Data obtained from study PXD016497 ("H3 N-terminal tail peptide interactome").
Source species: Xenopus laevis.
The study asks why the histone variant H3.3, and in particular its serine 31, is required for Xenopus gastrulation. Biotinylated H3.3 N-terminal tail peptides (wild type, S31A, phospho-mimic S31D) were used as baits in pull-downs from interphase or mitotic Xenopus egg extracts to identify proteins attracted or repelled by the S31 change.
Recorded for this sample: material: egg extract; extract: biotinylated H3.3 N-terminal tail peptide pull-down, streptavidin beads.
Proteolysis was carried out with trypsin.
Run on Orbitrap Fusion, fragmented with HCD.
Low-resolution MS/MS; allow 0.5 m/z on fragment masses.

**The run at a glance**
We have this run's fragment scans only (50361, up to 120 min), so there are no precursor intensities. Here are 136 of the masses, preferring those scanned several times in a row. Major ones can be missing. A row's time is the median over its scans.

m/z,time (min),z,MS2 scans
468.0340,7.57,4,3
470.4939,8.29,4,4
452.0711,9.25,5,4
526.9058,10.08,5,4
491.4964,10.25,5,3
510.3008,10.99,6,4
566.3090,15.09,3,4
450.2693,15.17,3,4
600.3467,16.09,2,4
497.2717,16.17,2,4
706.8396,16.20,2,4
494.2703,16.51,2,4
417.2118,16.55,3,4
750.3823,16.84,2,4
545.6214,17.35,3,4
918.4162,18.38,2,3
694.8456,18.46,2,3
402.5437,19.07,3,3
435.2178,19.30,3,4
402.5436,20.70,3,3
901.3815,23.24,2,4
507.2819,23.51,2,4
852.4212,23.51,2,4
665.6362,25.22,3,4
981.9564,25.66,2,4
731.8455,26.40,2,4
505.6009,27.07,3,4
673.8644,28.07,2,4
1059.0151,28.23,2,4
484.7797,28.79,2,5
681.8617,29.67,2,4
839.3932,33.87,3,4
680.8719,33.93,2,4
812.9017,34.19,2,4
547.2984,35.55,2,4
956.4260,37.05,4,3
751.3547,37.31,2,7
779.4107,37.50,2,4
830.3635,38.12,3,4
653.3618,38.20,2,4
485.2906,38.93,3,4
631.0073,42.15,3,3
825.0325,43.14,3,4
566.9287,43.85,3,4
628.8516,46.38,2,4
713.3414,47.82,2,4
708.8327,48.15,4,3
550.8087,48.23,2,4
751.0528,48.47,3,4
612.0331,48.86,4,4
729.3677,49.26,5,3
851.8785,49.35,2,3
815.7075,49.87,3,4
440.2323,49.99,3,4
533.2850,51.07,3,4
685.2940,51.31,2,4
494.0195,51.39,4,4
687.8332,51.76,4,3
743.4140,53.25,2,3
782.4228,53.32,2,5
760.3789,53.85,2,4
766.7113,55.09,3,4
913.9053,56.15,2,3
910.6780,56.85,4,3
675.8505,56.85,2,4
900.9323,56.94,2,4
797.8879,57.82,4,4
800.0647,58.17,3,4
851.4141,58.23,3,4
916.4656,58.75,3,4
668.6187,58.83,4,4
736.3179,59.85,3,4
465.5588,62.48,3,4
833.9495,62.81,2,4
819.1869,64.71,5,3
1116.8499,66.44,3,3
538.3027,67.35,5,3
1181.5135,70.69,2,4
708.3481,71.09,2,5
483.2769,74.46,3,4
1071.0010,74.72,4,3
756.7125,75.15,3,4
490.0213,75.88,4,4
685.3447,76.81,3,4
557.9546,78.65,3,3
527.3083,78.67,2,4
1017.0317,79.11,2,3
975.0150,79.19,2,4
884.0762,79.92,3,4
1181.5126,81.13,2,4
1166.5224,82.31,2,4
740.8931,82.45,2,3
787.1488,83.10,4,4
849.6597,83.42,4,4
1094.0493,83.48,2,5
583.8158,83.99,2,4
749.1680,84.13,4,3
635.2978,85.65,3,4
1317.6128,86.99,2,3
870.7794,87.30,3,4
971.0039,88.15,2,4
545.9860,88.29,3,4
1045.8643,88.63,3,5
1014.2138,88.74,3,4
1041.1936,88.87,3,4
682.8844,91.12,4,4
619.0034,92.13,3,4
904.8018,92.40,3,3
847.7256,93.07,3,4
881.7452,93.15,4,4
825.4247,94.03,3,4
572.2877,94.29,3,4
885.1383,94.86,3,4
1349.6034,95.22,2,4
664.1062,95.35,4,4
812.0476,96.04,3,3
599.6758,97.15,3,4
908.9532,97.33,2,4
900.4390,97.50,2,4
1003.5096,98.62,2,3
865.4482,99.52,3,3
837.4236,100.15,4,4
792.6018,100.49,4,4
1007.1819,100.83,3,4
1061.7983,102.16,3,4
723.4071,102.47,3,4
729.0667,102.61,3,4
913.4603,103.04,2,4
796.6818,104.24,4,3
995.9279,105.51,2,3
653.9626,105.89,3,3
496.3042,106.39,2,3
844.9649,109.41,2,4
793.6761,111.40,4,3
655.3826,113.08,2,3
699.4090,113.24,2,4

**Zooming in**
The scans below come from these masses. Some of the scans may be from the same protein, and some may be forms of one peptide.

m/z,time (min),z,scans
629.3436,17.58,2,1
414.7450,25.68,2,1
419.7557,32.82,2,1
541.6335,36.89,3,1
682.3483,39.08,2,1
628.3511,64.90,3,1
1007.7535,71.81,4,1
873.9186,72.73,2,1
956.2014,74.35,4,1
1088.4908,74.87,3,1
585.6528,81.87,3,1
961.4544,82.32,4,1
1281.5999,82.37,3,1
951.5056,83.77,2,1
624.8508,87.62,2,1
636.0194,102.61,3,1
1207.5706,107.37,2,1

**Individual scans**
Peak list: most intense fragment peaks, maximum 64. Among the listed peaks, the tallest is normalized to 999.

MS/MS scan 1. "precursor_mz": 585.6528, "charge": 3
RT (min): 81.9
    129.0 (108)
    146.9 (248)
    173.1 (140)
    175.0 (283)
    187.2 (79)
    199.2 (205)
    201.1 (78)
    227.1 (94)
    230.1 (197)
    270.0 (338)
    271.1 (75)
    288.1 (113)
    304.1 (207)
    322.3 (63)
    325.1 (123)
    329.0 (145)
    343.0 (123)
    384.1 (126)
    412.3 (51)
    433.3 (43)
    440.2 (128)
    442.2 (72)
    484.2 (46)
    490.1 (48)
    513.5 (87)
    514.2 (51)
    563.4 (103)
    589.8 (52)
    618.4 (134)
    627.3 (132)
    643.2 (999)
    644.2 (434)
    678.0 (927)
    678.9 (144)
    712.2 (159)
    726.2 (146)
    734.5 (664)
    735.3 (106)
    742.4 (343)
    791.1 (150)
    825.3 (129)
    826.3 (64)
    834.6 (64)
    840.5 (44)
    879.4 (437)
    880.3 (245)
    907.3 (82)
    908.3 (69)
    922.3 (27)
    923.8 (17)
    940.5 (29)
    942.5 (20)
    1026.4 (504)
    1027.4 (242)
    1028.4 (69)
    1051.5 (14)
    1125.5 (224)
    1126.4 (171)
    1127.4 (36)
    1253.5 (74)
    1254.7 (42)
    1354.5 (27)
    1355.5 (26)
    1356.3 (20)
Matched peaks: y1 at 175.0, y2 at 304.1, y3 at 433.3, y5 at 643.2, y5(2+) at 322.3, y6 at 742.4, y7 at 879.4, y7(2+) at 440.2, y8 at 1026.4, y8(2+) at 513.5, y8(3+) at 343.0, y9 at 1125.5, y9(2+) at 563.4, y10 at 1253.5, y10(2+) at 627.3, y11 at 1354.5, y11(2+) at 678.0, y12(2+) at 734.5, y12(3+) at 490.1, y14(2+) at 834.6, b3 at 288.1, b4(2+) at 201.1, b13(2+) at 726.2, y10-H2O(2+) at 618.4, b3-H2O at 270.0, b4-NH3 at 384.1, b5-H2O at 484.2, a2 at 146.9, y13(2+) or b14(2+) at 791.1, y5 13C at 644.2, y7 13C at 880.3, y8 13C at 1027.4, y9 13C at 1126.4, y10 13C at 1254.7, y11 13C at 1355.5
Proposed peptide: SSIITQVFHVPLEER (99%)

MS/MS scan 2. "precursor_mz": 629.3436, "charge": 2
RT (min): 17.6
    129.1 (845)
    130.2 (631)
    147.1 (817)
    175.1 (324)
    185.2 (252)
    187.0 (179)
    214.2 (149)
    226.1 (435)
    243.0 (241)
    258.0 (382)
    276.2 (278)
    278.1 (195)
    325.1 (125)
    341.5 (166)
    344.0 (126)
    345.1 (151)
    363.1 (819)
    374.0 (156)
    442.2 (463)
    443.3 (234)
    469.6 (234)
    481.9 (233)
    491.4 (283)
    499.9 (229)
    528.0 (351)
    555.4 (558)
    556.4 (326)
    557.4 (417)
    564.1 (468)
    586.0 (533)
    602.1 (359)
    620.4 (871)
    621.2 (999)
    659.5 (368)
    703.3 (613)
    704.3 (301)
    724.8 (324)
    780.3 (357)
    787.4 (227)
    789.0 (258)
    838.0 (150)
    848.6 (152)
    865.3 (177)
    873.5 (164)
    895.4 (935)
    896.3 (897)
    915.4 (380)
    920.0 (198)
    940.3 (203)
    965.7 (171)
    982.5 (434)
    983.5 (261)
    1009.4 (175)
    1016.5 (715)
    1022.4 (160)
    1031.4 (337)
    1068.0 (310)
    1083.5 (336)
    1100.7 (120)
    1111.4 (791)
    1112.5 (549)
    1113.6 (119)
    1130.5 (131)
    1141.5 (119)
Matched peaks: y1 at 147.1, y2 at 276.2, y3 at 363.1, y6 at 703.3, b2 at 187.0, b4 at 442.2, b5 at 555.4, b5(2+) at 278.1, b7 at 780.3, b8 at 895.4, b9 at 982.5, b10 at 1111.4, y1-H2O at 129.1, y3-H2O at 345.1, y10-NH3 at 1141.5, a3 at 258.0, precursor-H2O(2+) at 620.4, y6 13C at 704.3, b9 13C at 983.5, b10 13C at 1112.5
Proposed peptide: VSVRIPQDSEK (99%)

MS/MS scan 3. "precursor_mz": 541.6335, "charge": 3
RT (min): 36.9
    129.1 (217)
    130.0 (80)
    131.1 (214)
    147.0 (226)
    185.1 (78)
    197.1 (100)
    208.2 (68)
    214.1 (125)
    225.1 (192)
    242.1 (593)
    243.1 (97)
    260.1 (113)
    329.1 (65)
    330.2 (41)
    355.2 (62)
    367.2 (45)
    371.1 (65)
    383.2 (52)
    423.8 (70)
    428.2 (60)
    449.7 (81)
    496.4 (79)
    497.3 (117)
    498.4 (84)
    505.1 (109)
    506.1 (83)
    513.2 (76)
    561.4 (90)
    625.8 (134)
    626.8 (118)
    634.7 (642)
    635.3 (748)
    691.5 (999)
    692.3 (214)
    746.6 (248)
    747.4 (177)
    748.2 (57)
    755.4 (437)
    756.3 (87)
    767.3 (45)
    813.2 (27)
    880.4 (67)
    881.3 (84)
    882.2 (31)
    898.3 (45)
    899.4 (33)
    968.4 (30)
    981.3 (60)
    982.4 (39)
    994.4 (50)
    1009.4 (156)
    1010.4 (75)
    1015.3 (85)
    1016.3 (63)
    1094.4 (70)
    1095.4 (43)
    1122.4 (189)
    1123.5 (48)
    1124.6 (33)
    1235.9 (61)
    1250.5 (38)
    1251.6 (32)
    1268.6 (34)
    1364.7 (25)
Matched peaks: y1 at 147.0, y2 at 260.1, y2(2+) at 131.1, y9 at 1015.3, y11 at 1268.6, y11(2+) at 635.3, y11(3+) at 423.8, y12(2+) at 691.5, y13(2+) at 755.4, b2 at 242.1, b3 at 355.2, b10(2+) at 561.4, y1-H2O at 129.1, y3-NH3 at 371.1, y11-H2O(2+) at 625.8, y12-NH3 at 1364.7, b2-NH3 at 225.1, a2 at 214.1, y9 13C at 1016.3
Proposed peptide: IQIPRPEEASNQIK (99%)

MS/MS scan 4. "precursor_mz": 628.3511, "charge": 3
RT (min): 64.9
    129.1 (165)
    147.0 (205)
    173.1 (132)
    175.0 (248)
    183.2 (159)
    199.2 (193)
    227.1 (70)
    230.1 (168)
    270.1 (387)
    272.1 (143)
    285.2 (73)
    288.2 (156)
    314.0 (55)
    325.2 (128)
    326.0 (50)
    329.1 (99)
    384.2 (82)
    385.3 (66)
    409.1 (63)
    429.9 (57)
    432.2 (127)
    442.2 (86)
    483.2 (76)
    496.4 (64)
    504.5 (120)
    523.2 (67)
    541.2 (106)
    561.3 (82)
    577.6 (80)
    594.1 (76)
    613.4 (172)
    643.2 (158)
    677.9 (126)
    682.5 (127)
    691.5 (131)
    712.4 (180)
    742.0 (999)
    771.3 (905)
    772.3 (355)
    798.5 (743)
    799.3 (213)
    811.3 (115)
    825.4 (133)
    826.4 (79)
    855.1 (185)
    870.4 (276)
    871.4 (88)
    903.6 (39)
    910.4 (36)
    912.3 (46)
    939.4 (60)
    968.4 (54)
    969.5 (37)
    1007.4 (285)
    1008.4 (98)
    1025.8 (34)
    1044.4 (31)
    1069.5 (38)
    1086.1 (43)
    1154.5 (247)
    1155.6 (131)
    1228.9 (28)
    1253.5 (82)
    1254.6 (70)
Against scan 1, this peptide measures about 128.09 Da heavier. The peaks in common include scan 1's b3. Shifted by that mass: that scan's y2 to 432.2 (y3 here), y3 to 561.3 (y4 here), y5 to 771.3 (y6 here), y6 to 870.4 (y7 here), y7 to 1007.4 (y8 here).
Matched peaks: y1 at 147.0, y3 at 432.2, y4 at 561.3, y6 at 771.3, y7 at 870.4, y8 at 1007.4, y8(2+) at 504.5, y9 at 1154.5, y9(2+) at 577.6, y10 at 1253.5, y11(2+) at 691.5, y12(2+) at 742.0, y13(2+) at 798.5, y14(2+) at 855.1, b2 at 175.0, b3 at 288.2, y1-H2O at 129.1, y2-H2O at 285.2, b3-H2O at 270.1, y6 13C at 772.3, y7 13C at 871.4, y8 13C at 1008.4, y9 13C at 1155.6, y10 13C at 1254.6
Proposed peptide: SSIITQVFHVPLEERK (99%)

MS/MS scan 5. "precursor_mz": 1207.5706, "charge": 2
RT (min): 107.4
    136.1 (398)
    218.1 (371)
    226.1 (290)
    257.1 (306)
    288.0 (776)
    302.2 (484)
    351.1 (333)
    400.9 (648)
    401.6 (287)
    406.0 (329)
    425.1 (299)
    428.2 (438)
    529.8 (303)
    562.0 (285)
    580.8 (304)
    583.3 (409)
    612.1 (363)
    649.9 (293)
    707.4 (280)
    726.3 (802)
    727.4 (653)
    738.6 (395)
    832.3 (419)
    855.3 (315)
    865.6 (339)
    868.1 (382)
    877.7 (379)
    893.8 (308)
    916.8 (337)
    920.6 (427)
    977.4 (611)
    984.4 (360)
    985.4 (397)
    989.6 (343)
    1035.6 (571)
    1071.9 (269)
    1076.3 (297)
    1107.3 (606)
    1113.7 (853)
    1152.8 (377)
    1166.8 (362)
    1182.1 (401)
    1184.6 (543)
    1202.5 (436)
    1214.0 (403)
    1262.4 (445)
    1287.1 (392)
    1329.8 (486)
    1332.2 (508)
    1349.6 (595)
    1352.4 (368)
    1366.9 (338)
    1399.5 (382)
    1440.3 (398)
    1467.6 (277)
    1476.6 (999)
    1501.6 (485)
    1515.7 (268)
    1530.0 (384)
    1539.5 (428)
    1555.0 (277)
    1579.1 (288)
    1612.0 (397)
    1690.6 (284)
Matched peaks: y2 at 288.0, y6 at 726.3, y7 at 855.3, y8 at 984.4, y10 at 1184.6, y11(2+) at 649.9, y12 at 1399.5, b4 at 400.9, b5 at 529.8
Proposed peptide: (ac)-ADDGEQQQTTNTVEEPLDLIR (99%)

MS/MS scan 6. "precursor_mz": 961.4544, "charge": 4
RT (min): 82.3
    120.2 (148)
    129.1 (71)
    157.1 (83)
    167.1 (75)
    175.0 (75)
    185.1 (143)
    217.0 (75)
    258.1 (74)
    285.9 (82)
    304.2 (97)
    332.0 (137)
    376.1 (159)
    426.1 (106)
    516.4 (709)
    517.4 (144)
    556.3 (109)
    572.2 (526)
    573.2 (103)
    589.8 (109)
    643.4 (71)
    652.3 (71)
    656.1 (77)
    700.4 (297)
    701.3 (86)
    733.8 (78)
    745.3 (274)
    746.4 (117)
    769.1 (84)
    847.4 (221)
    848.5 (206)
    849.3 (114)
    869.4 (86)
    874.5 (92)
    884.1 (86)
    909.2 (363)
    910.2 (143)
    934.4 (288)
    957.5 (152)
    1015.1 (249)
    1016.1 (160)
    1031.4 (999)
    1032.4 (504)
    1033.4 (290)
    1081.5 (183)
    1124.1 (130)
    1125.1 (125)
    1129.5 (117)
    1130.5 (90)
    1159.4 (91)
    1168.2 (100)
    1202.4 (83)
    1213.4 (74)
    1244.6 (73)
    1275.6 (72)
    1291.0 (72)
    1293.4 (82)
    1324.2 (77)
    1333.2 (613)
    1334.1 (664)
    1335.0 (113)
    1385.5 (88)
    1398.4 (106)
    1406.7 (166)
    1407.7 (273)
Matched peaks: y3 at 376.1, y5 at 572.2, y6 at 643.4, y7 at 700.4, y8 at 847.4, y9 at 934.4, y10 at 1031.4, y10(2+) at 516.4, y11(2+) at 589.8, b3 at 304.2, b7 at 745.3, b10 at 1129.5, b17(2+) at 909.2, b18(2+) at 957.5, b19(2+) at 1015.1, b21(2+) at 1124.1, b25(2+) at 1333.2, b26(2+) at 1406.7, y2-NH3 at 258.1, b6-H2O at 656.1, b25-H2O(2+) at 1324.2, y5 13C at 573.2, y7 13C at 701.3, b7 13C at 746.4, y10 13C at 1032.4, b10 13C at 1130.5
Proposed peptide: GFVVRDAPWTTGSNEKAPDMSSSEDFPSFGAPVTQK (99%)

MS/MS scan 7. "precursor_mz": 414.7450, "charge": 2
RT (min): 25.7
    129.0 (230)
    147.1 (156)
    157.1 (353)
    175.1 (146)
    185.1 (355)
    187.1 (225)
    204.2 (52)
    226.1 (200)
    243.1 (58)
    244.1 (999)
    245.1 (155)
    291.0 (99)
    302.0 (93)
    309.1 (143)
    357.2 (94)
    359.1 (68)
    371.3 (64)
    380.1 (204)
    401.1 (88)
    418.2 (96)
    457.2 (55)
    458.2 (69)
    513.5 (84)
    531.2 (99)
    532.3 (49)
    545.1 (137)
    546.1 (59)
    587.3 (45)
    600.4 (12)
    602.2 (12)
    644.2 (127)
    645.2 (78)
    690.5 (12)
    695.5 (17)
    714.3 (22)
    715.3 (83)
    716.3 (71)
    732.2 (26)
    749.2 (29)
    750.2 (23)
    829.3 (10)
Matched peaks: y1 at 147.1, y2 at 244.1, y3 at 359.1, y4 at 458.2, y5 at 545.1, y6 at 644.2, y7 at 715.3, b2 at 185.1, b4 at 371.3, y1-H2O at 129.0, y2-H2O at 226.1, a2 at 157.1, y5 13C at 546.1
Proposed peptide: LAVSVDPK (99%)

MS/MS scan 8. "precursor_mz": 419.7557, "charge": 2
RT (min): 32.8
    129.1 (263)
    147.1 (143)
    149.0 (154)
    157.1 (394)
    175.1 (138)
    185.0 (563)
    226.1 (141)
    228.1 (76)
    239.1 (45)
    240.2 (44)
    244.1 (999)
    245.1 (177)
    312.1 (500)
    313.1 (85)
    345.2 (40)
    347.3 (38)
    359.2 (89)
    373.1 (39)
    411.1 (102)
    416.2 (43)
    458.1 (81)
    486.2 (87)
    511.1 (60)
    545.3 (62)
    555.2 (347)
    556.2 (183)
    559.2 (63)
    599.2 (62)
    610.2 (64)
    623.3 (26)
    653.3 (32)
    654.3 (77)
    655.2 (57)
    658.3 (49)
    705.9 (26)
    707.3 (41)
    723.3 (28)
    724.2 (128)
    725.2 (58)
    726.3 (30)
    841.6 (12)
Matched peaks: y1 at 147.1, y2 at 244.1, y3 at 359.2, y4 at 458.1, y5 at 555.2, y6 at 654.3, b2 at 185.0, y1-H2O at 129.1, y2-H2O at 226.1, y7-H2O at 707.3, a2 at 157.1
Proposed peptide: LAVPVDPK (99%)

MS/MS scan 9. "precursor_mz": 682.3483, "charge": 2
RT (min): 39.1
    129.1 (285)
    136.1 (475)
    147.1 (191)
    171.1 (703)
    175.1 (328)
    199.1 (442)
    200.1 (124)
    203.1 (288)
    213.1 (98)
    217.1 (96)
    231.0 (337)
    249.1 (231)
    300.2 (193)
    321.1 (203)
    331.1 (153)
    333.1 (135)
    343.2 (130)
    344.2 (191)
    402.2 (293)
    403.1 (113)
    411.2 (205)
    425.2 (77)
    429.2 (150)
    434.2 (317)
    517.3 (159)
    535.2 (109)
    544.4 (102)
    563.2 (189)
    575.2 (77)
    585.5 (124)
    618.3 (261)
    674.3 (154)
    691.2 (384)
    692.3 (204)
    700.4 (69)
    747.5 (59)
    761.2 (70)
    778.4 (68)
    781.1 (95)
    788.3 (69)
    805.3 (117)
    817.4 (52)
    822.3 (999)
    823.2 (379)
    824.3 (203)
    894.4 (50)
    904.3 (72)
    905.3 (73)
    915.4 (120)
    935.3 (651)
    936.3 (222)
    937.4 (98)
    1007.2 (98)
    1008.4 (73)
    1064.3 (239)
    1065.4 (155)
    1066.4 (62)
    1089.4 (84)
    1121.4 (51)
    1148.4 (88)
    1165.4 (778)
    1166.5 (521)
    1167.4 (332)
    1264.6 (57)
Matched peaks: y1 at 175.1, y3 at 333.1, y4 at 434.2, y5 at 563.2, y6 at 691.2, y7 at 822.3, y8 at 935.3, y9 at 1064.3, y10 at 1165.4, y11 at 1264.6, b2 at 199.1, b3 at 300.2, b4 at 429.2, y7-NH3 at 805.3, y10-NH3 at 1148.4, a2 at 171.1, y6 13C at 692.3, y7 13C at 823.2, y8 13C at 936.3, y9 13C at 1065.4, y10 13C at 1166.5
Proposed peptide: VVTEIMQETGTR (99%)

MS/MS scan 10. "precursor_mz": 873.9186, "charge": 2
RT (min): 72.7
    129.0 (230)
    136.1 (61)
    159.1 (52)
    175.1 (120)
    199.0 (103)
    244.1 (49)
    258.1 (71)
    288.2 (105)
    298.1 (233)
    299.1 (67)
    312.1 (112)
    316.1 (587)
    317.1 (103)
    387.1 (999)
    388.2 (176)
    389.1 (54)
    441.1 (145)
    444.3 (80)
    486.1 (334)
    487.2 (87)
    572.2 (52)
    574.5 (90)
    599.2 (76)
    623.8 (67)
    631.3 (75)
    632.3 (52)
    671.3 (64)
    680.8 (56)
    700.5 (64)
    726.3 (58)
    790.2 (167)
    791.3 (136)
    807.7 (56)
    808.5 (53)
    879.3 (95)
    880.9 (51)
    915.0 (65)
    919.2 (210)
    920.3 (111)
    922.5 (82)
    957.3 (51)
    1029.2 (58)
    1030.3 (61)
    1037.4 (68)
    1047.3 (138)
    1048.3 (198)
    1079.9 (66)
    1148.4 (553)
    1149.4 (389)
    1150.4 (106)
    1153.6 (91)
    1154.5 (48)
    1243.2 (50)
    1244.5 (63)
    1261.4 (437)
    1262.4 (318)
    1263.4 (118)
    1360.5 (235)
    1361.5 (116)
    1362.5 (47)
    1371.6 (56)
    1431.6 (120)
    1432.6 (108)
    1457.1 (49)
Matched peaks: y1 at 175.1, y2 at 312.1, y3 at 441.1, y6 at 790.2, y7 at 919.2, y8 at 1047.3, y9 at 1148.4, y9(2+) at 574.5, y10 at 1261.4, y10(2+) at 631.3, y11 at 1360.5, y11(2+) at 680.8, y12 at 1431.6, b3 at 316.1, b4 at 387.1, b5 at 486.1, b6 at 599.2, b9 at 957.3, y8-NH3 at 1030.3, y10-NH3 at 1244.5, b2-H2O at 199.0, b3-H2O at 298.1, a3 at 288.2, b4 13C at 388.2, b5 13C at 487.2, y7 13C at 920.3, y9 13C at 1149.4, y10 13C at 1262.4, y11 13C at 1361.5, y12 13C at 1432.6
Proposed peptide: (ac)-SSVAVLTQESFDEHR (99%)

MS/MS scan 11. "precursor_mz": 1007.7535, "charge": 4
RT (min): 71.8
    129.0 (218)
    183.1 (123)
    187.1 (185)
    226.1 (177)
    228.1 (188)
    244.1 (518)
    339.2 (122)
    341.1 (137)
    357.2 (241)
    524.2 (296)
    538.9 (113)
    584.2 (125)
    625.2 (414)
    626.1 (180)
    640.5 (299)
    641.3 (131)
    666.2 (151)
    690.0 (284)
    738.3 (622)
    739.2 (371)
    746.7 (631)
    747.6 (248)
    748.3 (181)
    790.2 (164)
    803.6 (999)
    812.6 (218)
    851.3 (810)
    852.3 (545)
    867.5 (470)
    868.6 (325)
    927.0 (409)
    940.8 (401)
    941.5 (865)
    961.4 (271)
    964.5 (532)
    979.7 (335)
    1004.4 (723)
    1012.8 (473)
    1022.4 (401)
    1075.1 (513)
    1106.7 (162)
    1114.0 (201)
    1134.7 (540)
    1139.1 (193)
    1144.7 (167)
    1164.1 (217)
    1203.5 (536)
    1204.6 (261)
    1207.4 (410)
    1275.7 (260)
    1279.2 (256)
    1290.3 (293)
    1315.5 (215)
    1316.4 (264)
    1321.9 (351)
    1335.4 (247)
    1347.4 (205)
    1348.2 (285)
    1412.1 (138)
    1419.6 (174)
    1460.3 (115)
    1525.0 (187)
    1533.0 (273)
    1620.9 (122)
Matched peaks: y4 at 524.2, y5 at 625.2, y6 at 738.3, y7 at 851.3, y8 at 964.5, y10 at 1207.4, y11 at 1335.4, b2 at 129.0, b3 at 228.1, b4 at 341.1, b12(2+) at 640.5, b13(2+) at 690.0, b14(2+) at 746.7, b15(2+) at 803.6, b16(2+) at 867.5, b17(2+) at 940.8, b23(2+) at 1290.3, b24(2+) at 1347.4, b26(3+) at 979.7, b27(2+) at 1533.0, b27(3+) at 1022.4, y19-H2O(2+) at 1139.1, y5 13C at 626.1, y6 13C at 739.2, y7 13C at 852.3
Proposed peptide: GAVISQIRSDHDVNIQFPDKNDENQDQIIITGYER (99%)

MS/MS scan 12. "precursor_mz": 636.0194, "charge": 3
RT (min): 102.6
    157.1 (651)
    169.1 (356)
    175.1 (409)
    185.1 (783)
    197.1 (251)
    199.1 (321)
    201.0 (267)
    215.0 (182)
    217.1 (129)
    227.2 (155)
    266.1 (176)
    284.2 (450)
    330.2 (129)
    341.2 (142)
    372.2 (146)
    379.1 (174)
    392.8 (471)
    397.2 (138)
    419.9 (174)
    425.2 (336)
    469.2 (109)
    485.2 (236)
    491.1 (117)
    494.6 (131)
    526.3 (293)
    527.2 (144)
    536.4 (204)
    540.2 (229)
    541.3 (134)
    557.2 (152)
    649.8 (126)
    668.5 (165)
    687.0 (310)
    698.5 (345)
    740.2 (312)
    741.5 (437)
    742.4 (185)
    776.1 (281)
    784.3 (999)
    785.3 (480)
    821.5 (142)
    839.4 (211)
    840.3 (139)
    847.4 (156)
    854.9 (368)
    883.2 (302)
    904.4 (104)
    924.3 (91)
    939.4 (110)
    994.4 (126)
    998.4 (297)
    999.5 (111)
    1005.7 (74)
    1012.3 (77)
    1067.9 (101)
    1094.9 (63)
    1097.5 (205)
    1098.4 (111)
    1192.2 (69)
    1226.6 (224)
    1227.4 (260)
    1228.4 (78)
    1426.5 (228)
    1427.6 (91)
Matched peaks: y1 at 175.1, y3 at 425.2, y4 at 540.2, y6 at 784.3, y6(2+) at 392.8, y7 at 883.2, y8 at 998.4, y9 at 1097.5, y10 at 1226.6, y12 at 1426.5, b2 at 185.1, b3 at 284.2, b14(2+) at 741.5, b3-H2O at 266.1, a2 or y1-H2O at 157.1, y6 13C at 785.3, y8 13C at 999.5, y9 13C at 1098.4, y12 13C at 1427.6
Proposed peptide: ALVPVSIEVDVPFDLHR (99%)

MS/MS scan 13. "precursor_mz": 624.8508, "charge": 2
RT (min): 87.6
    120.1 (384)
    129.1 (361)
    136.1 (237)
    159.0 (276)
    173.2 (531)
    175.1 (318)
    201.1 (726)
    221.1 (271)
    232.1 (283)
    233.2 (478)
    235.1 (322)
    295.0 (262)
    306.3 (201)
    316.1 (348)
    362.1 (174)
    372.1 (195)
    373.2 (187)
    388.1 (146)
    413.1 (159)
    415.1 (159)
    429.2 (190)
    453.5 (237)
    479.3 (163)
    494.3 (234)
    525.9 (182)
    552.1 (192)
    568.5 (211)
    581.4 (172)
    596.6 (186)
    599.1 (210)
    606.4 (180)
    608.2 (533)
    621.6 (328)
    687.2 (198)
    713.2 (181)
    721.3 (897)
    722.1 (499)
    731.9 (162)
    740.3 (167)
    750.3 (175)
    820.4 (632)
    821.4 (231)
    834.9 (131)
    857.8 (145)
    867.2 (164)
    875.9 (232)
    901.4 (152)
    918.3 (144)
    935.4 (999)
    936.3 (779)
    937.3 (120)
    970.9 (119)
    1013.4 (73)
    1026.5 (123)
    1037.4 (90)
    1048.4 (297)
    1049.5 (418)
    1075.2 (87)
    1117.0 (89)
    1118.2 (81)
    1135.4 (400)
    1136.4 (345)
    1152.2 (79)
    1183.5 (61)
Matched peaks: y1 at 175.1, y2 at 232.1, y4 at 494.3, y5 at 608.2, y6 at 721.3, y7 at 820.4, y8 at 935.4, y9 at 1048.4, y10 at 1135.4, y10(2+) at 568.5, b2 at 201.1, b4 at 429.2, b8-NH3 at 901.4, a2 at 173.2, immonium Y at 136.1, y6 13C at 722.1, y7 13C at 821.4, y10 13C at 1136.4
Proposed peptide: ISIDVLNYVGR (99%)

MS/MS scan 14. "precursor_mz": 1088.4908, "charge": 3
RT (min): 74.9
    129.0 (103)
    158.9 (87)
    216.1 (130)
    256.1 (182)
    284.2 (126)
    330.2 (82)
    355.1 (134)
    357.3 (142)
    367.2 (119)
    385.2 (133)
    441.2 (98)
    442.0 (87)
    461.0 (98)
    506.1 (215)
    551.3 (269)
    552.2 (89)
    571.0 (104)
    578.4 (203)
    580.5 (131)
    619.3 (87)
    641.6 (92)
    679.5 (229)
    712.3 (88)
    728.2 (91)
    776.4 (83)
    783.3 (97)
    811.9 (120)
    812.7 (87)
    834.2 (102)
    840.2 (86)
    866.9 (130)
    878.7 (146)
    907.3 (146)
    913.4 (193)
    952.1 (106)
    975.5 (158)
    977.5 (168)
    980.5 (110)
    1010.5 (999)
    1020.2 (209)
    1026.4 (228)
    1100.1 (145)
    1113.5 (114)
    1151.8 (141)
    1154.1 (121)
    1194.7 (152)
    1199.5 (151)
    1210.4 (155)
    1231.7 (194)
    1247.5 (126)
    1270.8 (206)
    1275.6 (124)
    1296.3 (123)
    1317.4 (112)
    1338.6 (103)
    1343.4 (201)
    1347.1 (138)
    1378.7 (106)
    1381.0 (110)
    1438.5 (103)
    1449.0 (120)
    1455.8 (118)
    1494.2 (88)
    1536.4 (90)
Matched peaks: y2 at 284.2, y3 at 355.1, y5 at 551.3, y9 at 913.4, y10 at 1010.5, y26(2+) at 1347.1, y1-H2O at 129.0, a3 at 256.1, y5 13C at 552.2
Proposed peptide: DAPWTTGSNEKAPDMSSSEDFPSFGAPVAHK (90%)

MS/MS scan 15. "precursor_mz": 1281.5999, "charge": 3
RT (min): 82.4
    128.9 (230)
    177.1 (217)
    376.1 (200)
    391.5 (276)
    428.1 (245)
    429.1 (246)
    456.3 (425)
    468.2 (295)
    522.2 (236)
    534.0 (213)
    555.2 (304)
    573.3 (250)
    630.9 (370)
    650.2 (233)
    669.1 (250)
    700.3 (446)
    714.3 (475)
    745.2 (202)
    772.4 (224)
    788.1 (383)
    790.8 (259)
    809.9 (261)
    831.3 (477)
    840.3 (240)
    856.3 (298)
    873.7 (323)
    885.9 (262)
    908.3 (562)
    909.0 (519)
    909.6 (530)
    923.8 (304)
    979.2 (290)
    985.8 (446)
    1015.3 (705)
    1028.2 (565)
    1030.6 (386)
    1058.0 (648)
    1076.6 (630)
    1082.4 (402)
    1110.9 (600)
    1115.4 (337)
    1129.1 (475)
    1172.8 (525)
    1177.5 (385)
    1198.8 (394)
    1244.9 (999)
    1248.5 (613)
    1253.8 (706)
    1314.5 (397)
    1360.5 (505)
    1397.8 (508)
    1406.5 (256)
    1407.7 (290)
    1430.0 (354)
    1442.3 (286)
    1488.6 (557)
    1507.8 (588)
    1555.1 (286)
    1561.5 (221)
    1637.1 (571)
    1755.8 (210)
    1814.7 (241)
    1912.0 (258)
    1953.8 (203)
The same neutral mass as scan 6, at another charge and at about the same time. Shared peaks include that scan's b7, b17(2+), b19(2+), b26(2+), y3 and y7.
Matched peaks: y3 at 376.1, y7 at 700.3, y17 at 1814.7, b7 at 745.2, b9 at 1028.2, b14 at 1488.6, b16(2+) at 873.7, b17(2+) at 909.0, b19(2+) at 1015.3, b26(2+) at 1406.5, y1-H2O at 128.9, a2 at 177.1
Proposed peptide: GFVVRDAPWTTGSNEKAPDMSSSEDFPSFGAPVTQK (90%)

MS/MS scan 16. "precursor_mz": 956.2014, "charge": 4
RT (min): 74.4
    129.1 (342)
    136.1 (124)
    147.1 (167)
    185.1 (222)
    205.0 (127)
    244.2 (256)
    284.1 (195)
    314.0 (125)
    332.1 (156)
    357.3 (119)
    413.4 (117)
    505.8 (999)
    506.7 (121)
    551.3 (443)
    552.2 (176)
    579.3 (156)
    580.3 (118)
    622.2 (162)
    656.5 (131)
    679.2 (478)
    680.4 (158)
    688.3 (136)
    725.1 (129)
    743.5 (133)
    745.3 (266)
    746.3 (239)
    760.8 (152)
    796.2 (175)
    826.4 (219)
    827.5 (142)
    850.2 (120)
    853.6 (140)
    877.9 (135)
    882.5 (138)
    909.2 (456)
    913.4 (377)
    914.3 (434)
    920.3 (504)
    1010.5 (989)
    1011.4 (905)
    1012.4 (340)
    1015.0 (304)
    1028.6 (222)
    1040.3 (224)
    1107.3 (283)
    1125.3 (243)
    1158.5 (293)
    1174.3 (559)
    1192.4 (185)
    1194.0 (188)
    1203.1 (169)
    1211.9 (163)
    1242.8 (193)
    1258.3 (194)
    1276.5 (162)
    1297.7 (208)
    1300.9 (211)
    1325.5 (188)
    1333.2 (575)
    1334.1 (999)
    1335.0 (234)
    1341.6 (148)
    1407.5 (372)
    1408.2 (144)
Against scan 14, the neutral mass is about 558.33 Da heavier. The peaks in common include scan 14's y2, y5, y9 and y10.
Matched peaks: y1 at 147.1, y2 at 284.1, y5 at 551.3, y6 at 622.2, y7 at 679.2, y8 at 826.4, y9 at 913.4, y10 at 1010.5, y10(2+) at 505.8, y11(2+) at 579.3, b2 at 205.0, b7 at 745.3, b9 at 1028.6, b13(2+) at 688.3, b17(2+) at 909.2, b19(2+) at 1015.0, b25(2+) at 1333.2, y1-H2O at 129.1, b22-H2O(2+) or y22-H2O(2+) at 1158.5, y5 13C at 552.2, y7 13C at 680.4, y8 13C at 827.5
Proposed peptide: GFVVRDAPWTTGSNEKAPDMSSSEDFPSFGAPVAHK (90%)

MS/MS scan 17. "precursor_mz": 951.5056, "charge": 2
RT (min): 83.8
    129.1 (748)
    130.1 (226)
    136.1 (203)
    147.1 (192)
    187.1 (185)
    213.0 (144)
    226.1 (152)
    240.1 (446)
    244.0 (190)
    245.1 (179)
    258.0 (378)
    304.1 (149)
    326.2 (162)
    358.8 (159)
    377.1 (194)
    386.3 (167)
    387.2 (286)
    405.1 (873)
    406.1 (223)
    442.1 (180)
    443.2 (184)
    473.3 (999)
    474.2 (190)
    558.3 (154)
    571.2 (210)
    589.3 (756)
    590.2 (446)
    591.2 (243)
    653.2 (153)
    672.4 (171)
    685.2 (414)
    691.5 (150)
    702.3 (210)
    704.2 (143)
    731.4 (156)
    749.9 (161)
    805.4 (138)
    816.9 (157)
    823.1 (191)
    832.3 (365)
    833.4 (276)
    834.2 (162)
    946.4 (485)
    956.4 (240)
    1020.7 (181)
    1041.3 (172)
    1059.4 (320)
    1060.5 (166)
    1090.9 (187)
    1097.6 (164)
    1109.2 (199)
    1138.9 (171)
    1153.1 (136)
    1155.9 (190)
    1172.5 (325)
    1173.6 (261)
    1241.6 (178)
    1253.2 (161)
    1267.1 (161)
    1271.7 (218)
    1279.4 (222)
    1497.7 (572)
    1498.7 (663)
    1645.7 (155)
Matched peaks: y1 at 147.1, y4 at 473.3, y6 at 685.2, y7 at 832.3, y8 at 946.4, y9 at 1059.4, y10 at 1172.5, y11 at 1271.7, y13 at 1497.7, y13(2+) at 749.9, y14(2+) at 823.1, b2 at 258.0, b3 at 405.1, b8 at 956.4, y1-H2O at 129.1, y5-NH3 at 571.2, b2-H2O at 240.1, b3-H2O at 387.2, a3 at 377.1, a6 at 702.3, a13 at 1498.7, b3 13C at 406.1, y9 13C at 1060.5, y10 13C at 1173.6
Proposed peptide: EKFPEVIINFPDPTQK (99%)

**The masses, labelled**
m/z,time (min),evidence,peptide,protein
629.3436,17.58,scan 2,VSVRIPQDSEK,hdlbp.S
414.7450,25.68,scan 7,LAVSVDPK,hdlbp.S
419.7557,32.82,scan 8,LAVPVDPK,a variant or close relative of hdlbp.S
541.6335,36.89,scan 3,IQIPRPEEASNQIK,hdlbp.S
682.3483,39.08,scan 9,VVTEIMQETGTR,hdlbp.S
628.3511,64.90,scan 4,SSIITQVFHVPLEERK,hdlbp.S
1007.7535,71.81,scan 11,GAVISQIRSDHDVNIQFPDKNDENQDQIIITGYER,hdlbp.S
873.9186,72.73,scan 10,(ac)-SSVAVLTQESFDEHR,hdlbp.S
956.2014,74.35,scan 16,GFVVRDAPWTTGSNEKAPDMSSSEDFPSFGAPVAHK,hdlbp.S
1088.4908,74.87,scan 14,DAPWTTGSNEKAPDMSSSEDFPSFGAPVAHK,hdlbp.S
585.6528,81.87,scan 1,SSIITQVFHVPLEER,hdlbp.S
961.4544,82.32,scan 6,GFVVRDAPWTTGSNEKAPDMSSSEDFPSFGAPVTQK,a variant or close relative of hdlbp.S
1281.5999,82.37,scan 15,GFVVRDAPWTTGSNEKAPDMSSSEDFPSFGAPVTQK,a variant or close relative of hdlbp.S
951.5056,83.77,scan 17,EKFPEVIINFPDPTQK,hdlbp.S
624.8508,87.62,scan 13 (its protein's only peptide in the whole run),ISIDVLNYVGR,ssx2ip-a (or a close relative) (rests on one peptide)
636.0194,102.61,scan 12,ALVPVSIEVDVPFDLHR,a variant or close relative of hdlbp.S
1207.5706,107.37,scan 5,(ac)-ADDGEQQQTTNTVEEPLDLIR,lsm3.S

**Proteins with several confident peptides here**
- Scans 1, 2, 3, 4, 6, 7, 8, 9, 10, 11, 12, 14, 15, 16 and 17: 14 peptides of Vigilin (hdlbp.S, A0A1L8G4G8) or of its close relatives.